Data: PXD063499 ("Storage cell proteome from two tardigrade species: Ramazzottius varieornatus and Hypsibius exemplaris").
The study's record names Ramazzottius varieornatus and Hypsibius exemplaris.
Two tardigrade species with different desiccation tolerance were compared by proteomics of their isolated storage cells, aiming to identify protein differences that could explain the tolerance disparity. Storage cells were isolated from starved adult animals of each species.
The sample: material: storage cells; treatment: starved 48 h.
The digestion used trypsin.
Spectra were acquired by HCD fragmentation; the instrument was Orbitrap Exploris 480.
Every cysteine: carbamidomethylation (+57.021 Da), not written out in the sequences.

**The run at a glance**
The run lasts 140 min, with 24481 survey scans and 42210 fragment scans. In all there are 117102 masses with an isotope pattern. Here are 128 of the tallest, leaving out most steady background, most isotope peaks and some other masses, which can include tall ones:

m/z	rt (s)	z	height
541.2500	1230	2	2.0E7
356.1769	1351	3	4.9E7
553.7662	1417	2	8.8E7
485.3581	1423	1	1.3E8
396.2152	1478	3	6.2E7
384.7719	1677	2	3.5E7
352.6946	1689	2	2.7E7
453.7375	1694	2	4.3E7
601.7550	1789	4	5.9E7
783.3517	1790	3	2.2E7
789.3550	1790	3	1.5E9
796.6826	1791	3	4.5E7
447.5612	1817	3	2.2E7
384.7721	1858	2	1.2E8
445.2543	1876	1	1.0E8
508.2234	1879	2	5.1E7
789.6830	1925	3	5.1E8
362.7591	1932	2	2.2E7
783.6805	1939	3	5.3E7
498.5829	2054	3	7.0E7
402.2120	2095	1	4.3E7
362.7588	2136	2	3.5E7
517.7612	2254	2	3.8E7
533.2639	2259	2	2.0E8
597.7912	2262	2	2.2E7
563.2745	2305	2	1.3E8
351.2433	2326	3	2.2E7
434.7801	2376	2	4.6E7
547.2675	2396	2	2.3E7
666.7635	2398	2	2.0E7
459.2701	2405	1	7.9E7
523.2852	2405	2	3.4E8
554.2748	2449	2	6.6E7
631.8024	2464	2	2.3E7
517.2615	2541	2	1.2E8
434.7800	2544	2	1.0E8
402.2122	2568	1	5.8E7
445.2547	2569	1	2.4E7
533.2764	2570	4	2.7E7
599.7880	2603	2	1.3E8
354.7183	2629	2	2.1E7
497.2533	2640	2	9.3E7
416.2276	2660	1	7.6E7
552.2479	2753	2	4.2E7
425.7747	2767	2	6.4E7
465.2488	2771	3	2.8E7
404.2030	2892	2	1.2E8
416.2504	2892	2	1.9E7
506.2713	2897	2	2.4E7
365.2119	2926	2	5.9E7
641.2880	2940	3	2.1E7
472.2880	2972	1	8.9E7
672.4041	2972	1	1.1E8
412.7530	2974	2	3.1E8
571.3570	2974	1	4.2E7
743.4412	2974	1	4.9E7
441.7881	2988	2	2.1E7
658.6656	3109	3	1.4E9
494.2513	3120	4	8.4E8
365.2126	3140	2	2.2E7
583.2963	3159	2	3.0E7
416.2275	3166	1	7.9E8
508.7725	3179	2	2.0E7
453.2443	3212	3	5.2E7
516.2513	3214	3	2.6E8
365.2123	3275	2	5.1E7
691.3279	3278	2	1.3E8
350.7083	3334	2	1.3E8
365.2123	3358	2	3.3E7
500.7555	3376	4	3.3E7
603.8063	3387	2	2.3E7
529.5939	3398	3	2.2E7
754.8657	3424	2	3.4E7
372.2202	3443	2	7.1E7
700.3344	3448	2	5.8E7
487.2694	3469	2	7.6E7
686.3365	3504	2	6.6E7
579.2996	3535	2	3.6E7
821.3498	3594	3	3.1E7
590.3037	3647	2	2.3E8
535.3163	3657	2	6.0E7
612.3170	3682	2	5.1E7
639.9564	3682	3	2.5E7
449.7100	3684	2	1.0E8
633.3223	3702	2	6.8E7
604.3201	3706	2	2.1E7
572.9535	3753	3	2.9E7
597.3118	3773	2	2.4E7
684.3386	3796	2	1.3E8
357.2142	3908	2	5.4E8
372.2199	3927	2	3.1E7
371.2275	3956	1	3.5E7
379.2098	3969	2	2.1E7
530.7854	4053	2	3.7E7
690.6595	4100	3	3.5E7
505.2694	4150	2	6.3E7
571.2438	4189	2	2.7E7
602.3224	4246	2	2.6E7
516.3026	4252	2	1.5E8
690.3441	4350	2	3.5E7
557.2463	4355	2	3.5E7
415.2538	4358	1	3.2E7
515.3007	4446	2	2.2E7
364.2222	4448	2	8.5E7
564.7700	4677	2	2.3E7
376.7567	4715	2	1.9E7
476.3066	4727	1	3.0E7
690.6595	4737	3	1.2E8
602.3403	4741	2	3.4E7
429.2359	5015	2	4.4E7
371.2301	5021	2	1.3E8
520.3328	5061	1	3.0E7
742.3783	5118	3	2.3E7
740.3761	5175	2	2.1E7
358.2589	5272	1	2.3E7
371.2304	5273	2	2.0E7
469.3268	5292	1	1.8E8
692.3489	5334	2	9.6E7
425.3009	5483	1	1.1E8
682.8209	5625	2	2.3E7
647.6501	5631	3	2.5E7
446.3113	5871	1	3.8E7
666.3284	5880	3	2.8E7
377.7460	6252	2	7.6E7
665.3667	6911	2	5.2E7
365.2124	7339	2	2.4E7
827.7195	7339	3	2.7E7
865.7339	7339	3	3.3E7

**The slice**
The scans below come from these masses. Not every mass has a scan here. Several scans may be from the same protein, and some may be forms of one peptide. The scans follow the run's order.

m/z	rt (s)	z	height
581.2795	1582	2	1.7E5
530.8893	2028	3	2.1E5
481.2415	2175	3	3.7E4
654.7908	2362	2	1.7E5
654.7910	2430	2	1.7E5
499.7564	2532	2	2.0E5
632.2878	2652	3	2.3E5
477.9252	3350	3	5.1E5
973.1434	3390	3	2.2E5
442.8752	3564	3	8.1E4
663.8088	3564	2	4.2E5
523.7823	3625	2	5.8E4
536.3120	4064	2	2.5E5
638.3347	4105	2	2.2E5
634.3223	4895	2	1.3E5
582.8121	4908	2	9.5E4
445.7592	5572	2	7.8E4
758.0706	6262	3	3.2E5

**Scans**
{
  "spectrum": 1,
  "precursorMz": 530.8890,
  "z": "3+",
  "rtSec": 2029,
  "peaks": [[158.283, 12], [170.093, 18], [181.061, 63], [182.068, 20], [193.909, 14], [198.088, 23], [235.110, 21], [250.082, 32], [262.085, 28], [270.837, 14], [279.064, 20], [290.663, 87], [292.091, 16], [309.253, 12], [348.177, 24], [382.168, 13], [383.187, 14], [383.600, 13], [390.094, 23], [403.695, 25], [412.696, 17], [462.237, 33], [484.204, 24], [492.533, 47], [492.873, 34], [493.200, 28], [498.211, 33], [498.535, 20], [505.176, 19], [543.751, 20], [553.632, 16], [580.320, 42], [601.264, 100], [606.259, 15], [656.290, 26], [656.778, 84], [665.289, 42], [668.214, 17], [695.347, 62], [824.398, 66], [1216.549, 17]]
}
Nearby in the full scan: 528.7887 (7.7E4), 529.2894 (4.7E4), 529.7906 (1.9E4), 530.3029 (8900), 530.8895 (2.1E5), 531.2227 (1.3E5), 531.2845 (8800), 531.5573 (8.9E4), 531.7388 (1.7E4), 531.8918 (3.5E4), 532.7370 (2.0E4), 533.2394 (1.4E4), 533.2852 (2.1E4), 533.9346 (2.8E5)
Proposed peptide: NM[+15.9949]QDM[+31.9898]VEDYRNK (confidence 90%)
Annotation: b2-CH4SO at 198.088, b2 at 262.085, int DM[+31.9898] at 279.064, y4^2 at 290.663, y5^2 at 348.177, y6-H2O^2 at 403.695, y6^2 at 412.696, y7^2 at 462.237, y11^3 at 492.873, b4 at 505.176, y8^2 at 543.751, y4 at 580.320, y9^2 at 601.264, y10-H2O^2 at 656.290, y10-NH3^2 at 656.778, y10^2 at 665.289, b5 at 668.214, y5 at 695.347, y6 at 824.398

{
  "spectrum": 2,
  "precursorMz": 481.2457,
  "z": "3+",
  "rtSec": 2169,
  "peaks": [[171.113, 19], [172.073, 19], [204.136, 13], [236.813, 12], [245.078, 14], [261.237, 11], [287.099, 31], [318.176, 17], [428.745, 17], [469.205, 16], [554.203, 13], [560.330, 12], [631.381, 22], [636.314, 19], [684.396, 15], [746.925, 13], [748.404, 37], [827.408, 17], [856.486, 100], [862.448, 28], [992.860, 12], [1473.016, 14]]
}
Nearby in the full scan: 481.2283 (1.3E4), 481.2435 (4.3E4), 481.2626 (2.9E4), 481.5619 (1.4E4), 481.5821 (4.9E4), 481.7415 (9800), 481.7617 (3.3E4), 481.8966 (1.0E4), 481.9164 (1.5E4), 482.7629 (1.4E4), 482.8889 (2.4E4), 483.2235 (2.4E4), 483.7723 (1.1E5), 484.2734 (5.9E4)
Proposed peptide: unknown

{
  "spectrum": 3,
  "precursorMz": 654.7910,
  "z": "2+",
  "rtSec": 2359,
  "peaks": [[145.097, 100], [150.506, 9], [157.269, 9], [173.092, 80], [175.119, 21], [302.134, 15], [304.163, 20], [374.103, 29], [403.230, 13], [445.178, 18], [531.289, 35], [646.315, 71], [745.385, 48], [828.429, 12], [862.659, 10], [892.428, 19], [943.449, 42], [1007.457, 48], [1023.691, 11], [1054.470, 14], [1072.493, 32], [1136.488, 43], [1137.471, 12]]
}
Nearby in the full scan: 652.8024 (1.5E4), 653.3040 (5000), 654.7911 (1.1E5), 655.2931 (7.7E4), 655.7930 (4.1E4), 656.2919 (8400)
Proposed peptide: TAEDM[+15.9949]VDQVER (confidence 99%)
Annotation: a2 at 145.097, b2 at 173.092, y1 at 175.119, b3 at 302.134, y2 at 304.163, y3 at 403.230, y4 at 531.289, y5 at 646.315, y6 at 745.385, y7 at 892.428, y8-CH4SO at 943.449, y8 at 1007.457, y9-CH4SO at 1072.493, y9 at 1136.488

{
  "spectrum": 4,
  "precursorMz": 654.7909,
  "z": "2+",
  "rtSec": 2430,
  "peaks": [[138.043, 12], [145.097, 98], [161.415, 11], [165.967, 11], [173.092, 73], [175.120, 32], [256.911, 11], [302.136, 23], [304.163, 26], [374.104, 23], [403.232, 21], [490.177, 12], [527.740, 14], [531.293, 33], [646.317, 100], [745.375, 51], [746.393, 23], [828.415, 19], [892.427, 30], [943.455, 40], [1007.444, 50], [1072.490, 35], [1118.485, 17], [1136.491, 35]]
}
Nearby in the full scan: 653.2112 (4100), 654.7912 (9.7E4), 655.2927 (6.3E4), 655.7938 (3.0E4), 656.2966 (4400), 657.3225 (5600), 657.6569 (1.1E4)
The same precursor as scan 3. The peaks in common include that scan's y2, y3, y4, y5, y6, y7, y8 and y9.
Proposed peptide: TAEDM[+15.9949]VDQVER (confidence 99%)
Annotation: a2 at 145.097, b2 at 173.092, y1 at 175.120, b3 at 302.136, y2 at 304.163, y3 at 403.232, y4 at 531.293, y5 at 646.317, y6 at 745.375, y7 at 892.427, y8-CH4SO at 943.455, y8 at 1007.444, y9-CH4SO at 1072.490, y9-H2O at 1118.485, y9 at 1136.491

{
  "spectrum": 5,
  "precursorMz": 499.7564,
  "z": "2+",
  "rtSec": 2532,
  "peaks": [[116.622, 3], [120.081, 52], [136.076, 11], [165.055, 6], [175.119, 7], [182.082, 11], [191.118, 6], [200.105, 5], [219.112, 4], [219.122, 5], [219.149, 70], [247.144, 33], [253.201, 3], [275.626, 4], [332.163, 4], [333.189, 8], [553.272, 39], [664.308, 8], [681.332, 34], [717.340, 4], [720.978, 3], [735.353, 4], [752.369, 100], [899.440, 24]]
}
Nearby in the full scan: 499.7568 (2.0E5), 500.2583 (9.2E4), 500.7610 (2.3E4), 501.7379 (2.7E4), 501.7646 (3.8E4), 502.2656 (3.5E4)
Proposed peptide: VFAQGYGTR (confidence 99%)
Annotation: immonium F at 120.081, immonium Y at 136.076, y1 at 175.119, int FA-CO at 191.118, int AQ at 200.105, int FA at 219.112, a2 at 219.149, b2 at 247.144, y6-H2O^2 at 332.163, y3 at 333.189, y5 at 553.272, y6-NH3 at 664.308, y6 at 681.332, y7 at 752.369, y8 at 899.440

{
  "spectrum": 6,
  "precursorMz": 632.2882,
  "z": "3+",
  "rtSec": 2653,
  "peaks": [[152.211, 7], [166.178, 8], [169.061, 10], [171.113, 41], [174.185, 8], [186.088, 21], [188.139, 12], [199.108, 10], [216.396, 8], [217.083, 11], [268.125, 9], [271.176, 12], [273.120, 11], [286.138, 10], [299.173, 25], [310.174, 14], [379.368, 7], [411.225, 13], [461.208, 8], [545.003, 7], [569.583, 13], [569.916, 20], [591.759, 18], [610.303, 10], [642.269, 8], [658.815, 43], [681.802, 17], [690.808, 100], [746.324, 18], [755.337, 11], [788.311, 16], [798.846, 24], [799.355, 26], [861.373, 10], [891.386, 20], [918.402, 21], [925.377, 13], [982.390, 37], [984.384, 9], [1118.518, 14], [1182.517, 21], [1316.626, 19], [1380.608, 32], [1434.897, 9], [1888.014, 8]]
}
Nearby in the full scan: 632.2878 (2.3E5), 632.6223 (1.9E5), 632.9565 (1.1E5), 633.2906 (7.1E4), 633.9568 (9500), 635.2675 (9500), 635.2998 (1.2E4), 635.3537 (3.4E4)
Proposed peptide: LGQSEPTSIGHDM[+15.9949]DTYK (confidence 50%); alternatively LGQSEPTSLGHDM[+15.9949]DTYK (confidence 50%)
The I/L forms fit the peaks equally well.
Annotation for the first candidate: b2 at 171.113, int GQ at 186.088, int PT at 199.108, int SE at 217.083, a3 at 271.176, int GQS at 273.120, int PTS at 286.138, b3 at 299.173, y2 at 310.174, y3 at 411.225, y10^2 at 591.759, y12-H2O^2 at 681.802, y12^2 at 690.808, y13-H2O^2 at 746.324, y13^2 at 755.337, y6 at 788.311, y14^2 at 798.846, y14^2 isotope at 799.355, y7-CH4SO at 861.373, y16^2 at 891.386, y7 at 925.377, y8 at 982.390, y10-CH4SO at 1118.518, y10 at 1182.517, y12 at 1380.608

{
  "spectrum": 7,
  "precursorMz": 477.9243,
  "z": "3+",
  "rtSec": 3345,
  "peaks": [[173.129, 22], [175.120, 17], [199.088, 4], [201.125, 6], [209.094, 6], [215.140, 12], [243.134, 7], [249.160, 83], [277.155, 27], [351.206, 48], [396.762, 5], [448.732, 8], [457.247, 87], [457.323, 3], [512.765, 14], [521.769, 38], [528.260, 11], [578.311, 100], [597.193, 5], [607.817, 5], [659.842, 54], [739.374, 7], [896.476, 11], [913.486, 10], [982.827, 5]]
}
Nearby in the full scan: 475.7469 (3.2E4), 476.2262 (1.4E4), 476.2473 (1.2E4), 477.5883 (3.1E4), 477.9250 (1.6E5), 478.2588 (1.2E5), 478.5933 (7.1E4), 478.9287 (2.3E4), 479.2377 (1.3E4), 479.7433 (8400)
Proposed peptide: LYIEPDQEIRR (confidence 99%)
Annotation: y1 at 175.120, int IE-CO at 215.140, int IE at 243.134, a2 at 249.160, b2 at 277.155, y5^2 at 351.206, y7-NH3^2 at 448.732, y7^2 at 457.247, y8-H2O^2 at 512.765, y8^2 at 521.769, y9^2 at 578.311, y10^2 at 659.842, int PDQEIR at 739.374, y7 at 913.486

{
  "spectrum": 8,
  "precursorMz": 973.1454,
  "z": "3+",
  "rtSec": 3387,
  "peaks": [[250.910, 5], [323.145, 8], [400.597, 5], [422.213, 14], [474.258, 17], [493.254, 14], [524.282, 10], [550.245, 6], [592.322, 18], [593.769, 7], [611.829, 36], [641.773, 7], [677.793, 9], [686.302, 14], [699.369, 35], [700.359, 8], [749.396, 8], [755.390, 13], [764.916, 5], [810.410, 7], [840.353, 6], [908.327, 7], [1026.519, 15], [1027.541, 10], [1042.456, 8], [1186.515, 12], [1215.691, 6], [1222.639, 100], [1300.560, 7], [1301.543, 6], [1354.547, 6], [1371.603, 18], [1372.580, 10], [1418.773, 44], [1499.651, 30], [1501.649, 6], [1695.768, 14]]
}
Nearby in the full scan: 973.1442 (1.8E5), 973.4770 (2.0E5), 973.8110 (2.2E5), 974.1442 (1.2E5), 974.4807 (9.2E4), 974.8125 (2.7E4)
Proposed peptide: NAHVAVYGDDGSNAQPVPVAQQPQPTEK (confidence 99%)
Annotation: b3 at 323.145, b4 at 422.213, y4 at 474.258, b5 at 493.254, int PVAQQ at 524.282, b11^2 at 550.245, b6 at 592.322, b12^2 at 593.769, y11^2 at 611.829, b13-H2O^2 at 641.773, b14-NH3^2 at 677.793, b14^2 at 686.302, y6 at 699.369, b7 at 755.390, y14-H2O^2 at 764.916, y7-NH3 at 810.410, y9 at 1026.519, b10 at 1042.456, b12 at 1186.515, y11 at 1222.639, b13 at 1300.560, b14-NH3 at 1354.547, b14 at 1371.603, y13 at 1418.773, b15 at 1499.651, b17 at 1695.768

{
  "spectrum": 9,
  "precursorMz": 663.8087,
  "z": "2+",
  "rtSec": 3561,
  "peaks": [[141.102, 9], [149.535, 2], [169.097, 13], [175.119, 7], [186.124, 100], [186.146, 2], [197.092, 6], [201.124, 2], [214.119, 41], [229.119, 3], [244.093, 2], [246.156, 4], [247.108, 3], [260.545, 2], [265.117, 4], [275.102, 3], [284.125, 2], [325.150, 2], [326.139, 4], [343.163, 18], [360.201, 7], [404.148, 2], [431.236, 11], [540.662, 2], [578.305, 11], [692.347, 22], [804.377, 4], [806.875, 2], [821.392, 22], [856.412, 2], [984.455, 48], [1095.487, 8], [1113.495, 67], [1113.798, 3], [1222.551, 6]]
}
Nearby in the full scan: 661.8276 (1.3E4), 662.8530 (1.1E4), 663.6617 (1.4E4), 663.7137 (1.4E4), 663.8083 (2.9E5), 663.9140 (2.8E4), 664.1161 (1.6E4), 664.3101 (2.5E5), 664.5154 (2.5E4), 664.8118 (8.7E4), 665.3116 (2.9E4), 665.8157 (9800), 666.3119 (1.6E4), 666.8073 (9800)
Proposed peptide: NVEYENFANAR (confidence 99%)
Annotation: y1 at 175.119, a2 at 186.124, b2-NH3 at 197.092, int VE-CO at 201.124, b2 at 214.119, int VE at 229.119, int EN at 244.093, y2 at 246.156, b3-H2O at 325.150, b3-NH3 at 326.139, b3 at 343.163, y3 at 360.201, y4 at 431.236, y5 at 578.305, y6 at 692.347, y7 at 821.392, y8 at 984.455, y9-H2O at 1095.487, y9 at 1113.495

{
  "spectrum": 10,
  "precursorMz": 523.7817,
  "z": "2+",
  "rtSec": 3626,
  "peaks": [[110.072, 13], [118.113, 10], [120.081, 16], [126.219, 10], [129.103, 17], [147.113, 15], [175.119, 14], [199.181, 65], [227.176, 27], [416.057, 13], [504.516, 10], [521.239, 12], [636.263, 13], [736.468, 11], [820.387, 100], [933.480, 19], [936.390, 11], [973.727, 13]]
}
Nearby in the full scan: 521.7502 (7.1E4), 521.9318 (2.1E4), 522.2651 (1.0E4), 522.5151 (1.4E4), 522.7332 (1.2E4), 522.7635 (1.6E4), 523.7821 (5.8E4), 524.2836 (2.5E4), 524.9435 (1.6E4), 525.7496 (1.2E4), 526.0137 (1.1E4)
Proposed peptide: IIALDCDVK (confidence 99%)
Annotation: y1-H2O at 129.103, y1 at 147.113, a2 at 199.181, b2 at 227.176, y4 at 521.239, y5 at 636.263, y7 at 820.387, y8 at 933.480

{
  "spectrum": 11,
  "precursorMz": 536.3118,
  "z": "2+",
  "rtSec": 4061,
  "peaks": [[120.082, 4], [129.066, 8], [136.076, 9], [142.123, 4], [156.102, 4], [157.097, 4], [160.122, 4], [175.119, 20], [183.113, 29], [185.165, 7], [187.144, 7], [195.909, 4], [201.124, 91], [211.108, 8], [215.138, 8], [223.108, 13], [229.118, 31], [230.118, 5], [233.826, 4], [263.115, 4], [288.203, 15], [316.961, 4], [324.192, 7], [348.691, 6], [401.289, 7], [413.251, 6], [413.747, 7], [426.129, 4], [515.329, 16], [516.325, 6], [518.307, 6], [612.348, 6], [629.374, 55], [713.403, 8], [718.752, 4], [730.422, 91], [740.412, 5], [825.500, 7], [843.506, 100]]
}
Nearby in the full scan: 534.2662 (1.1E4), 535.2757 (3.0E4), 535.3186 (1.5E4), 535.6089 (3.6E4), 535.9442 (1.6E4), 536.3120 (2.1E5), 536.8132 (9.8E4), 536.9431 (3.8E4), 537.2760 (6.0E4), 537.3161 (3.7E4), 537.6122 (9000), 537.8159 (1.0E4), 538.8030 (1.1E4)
Proposed peptide: EVLTNNLLR (confidence 99%)
Annotation: y1 at 175.119, int LT-CO at 187.144, a2 at 201.124, b2-H2O at 211.108, int LT at 215.138, b2 at 229.118, y2 at 288.203, b3-H2O at 324.192, y3 at 401.289, y7-H2O^2 at 413.251, y7-NH3^2 at 413.747, y4 at 515.329, y5-NH3 at 612.348, y5 at 629.374, y6 at 730.422, y7-H2O at 825.500, y7 at 843.506

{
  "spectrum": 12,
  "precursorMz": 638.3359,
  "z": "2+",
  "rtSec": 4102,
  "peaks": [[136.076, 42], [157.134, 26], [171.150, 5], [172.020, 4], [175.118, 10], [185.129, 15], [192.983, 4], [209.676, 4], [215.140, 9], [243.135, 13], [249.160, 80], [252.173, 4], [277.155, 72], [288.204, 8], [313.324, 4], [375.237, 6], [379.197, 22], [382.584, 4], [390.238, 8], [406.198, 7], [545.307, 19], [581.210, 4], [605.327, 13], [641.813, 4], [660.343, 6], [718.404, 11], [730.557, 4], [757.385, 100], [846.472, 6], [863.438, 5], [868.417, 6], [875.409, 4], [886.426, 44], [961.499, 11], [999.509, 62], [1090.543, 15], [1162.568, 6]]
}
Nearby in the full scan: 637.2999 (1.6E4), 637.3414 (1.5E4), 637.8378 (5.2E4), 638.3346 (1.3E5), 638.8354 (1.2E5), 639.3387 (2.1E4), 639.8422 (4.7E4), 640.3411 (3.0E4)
Against scan 7, the neutral mass is about 156.09 Da lighter. The peaks in common include that scan's b2 and y1. Shifted by that mass, divided by the ion's charge: that scan's y7 to 757.385 (y6 here), y7^2 to 379.197 (y6^2 here).
Proposed peptide: LYIEPDQEIR (confidence 99%)
Annotation: immonium Y at 136.076, y1 at 175.118, int IE-CO at 215.140, int IE at 243.135, a2 at 249.160, b2 at 277.155, y2 at 288.204, y6^2 at 379.197, b3 at 390.238, int YIE at 406.198, y4 at 545.307, y5 at 660.343, y6 at 757.385, y7-H2O at 868.417, y7 at 886.426, y8 at 999.509, y9 at 1162.568

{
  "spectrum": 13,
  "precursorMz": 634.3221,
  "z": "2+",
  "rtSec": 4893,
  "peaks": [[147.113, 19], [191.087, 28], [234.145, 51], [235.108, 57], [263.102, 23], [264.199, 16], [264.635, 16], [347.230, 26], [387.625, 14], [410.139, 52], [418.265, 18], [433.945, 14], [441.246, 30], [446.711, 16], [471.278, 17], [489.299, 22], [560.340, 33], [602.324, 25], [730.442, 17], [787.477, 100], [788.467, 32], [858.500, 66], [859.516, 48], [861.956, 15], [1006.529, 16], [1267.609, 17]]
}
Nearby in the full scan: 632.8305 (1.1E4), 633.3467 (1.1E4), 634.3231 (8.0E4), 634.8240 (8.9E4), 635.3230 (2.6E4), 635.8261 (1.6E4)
Proposed peptide: DFM[+15.9949]AGGIAAAISK (confidence 99%)
Annotation: y1 at 147.113, y2 at 234.145, a2 at 235.108, b2 at 263.102, y3 at 347.230, b3 at 410.139, y4 at 418.265, y5 at 489.299, y6 at 560.340, precursor-CH4SO^2 at 602.324, y8 at 730.442, y9 at 787.477, y10 at 858.500

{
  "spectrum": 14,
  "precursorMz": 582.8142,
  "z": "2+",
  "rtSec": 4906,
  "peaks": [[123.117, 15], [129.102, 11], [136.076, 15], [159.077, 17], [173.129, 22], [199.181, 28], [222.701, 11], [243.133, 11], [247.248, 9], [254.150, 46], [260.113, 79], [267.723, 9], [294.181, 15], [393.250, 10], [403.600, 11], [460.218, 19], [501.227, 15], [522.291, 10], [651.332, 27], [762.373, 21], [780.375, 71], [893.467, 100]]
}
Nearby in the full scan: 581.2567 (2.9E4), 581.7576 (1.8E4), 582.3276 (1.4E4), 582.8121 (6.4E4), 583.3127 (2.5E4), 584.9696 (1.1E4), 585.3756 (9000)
Proposed peptide: ASIIEEEVFK (confidence 99%)
Annotation: y1-H2O at 129.102, b2 at 159.077, int IE at 243.133, b3-H2O at 254.150, y2 at 294.181, y3 at 393.250, y4 at 522.291, y5 at 651.332, y6-H2O at 762.373, y6 at 780.375, y7 at 893.467

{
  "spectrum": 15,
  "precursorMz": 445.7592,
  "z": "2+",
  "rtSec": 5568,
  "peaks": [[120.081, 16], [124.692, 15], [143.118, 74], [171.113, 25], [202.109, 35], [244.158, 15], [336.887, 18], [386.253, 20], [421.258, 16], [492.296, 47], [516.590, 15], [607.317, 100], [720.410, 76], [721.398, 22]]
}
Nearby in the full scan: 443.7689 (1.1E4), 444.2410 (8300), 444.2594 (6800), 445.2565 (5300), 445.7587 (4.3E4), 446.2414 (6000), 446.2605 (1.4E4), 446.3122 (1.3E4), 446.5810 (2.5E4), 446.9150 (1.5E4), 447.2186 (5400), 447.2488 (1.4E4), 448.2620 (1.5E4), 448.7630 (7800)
Proposed peptide: GLIDAFVR (confidence 98%)
Annotation: immonium F at 120.081, a2 at 143.118, b2 at 171.113, y3 at 421.258, y4 at 492.296, y5 at 607.317, y6 at 720.410

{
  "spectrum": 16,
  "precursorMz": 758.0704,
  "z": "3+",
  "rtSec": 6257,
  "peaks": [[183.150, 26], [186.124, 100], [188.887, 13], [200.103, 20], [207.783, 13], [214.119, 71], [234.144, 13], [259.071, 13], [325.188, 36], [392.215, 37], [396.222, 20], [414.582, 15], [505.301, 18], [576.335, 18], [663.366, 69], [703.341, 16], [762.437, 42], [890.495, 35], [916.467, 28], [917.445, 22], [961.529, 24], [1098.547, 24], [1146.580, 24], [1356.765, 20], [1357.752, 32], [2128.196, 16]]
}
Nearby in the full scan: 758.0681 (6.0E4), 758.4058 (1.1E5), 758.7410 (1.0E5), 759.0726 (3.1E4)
Proposed peptide: NVFDLQQAPLNAAQVSALGTSK (confidence 90%)
Annotation: a2 at 186.124, int QA at 200.103, b2 at 214.119, y2 at 234.144, int PLN at 325.188, y4 at 392.215, int APLN at 396.222, y5 at 505.301, y6 at 576.335, y7 at 663.366, y8 at 762.437, y9 at 890.495, b8 at 916.467, y10 at 961.529, y14 at 1356.765

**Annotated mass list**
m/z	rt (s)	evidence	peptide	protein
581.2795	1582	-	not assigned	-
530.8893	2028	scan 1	NM[+15.9949]QDM[+31.9898]VEDYRNK	-
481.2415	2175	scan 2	not assigned	-
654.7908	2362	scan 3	TAEDM[+15.9949]VDQVER	Uncharacterized protein (A0A9X6NF34)
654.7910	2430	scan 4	TAEDM[+15.9949]VDQVER	Uncharacterized protein (A0A9X6NF34)
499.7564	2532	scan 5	VFAQGYGTR	Sequestosome-1 (A0A1W0WE65)
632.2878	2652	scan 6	LGQSEPTSIGHDM[+15.9949]DTYK (I or L uncertain)	transketolase (A0A1D1V0K1)
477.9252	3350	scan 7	LYIEPDQEIRR	Sequestosome-1 (A0A1W0WE65)
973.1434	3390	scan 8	NAHVAVYGDDGSNAQPVPVAQQPQPTEK	Uncharacterized protein (A0A9X6NF34)
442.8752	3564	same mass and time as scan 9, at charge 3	NVEYENFANAR	Chitin-binding type-2 domain-containing protein (A0A1W0WW84)
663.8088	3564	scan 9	NVEYENFANAR	Chitin-binding type-2 domain-containing protein (A0A1W0WW84)
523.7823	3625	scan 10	IIALDCDVK	transketolase (A0A1D1V0K1)
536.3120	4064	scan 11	EVLTNNLLR	Sequestosome-1 (A0A1W0WE65)
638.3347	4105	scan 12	LYIEPDQEIR	Sequestosome-1 (A0A1W0WE65)
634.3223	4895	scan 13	DFM[+15.9949]AGGIAAAISK	ADP/ATP translocase (A0A1W0WJC2)
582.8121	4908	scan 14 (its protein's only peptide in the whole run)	ASIIEEEVFK	N-alpha-acetyltransferase 16, NatA auxiliary subunit (A0A9X6RJG0) (rests on one peptide)
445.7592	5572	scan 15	GLIDAFVR	ADP/ATP translocase (A0A1W0WJC2)
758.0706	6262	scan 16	NVFDLQQAPLNAAQVSALGTSK	Chitin-binding type-2 domain-containing protein (A0A1W0WW84)

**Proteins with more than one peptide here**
- Scans 3, 4 and 8: 2 peptides of Uncharacterized protein (BV898_16027, A0A9X6NF34). These scans cover residues 43-70 and 145-155 of its 195 residues.
- Scans 5, 7, 11 and 12: 4 peptides of Sequestosome-1 (BV898_12314, A0A1W0WE65). These scans cover residues 7-17, 67-75 and 149-157 of its 396 residues.
- Scans 6 and 10: 2 peptides of transketolase (RvY_05085-1, A0A1D1V0K1, Ramazzottius varieornatus). These scans cover residues 193-209 and 346-354 of its 638 residues.
- Scans 9 and 16: 2 peptides of Chitin-binding type-2 domain-containing protein (BV898_06541, A0A1W0WW84). These scans cover residues 27-48 and 124-134 of its 170 residues.
- Scans 13 and 15: 2 peptides of ADP/ATP translocase (BV898_10547, A0A1W0WJC2). These scans cover residues 11-23 and 53-60 of its 305 residues.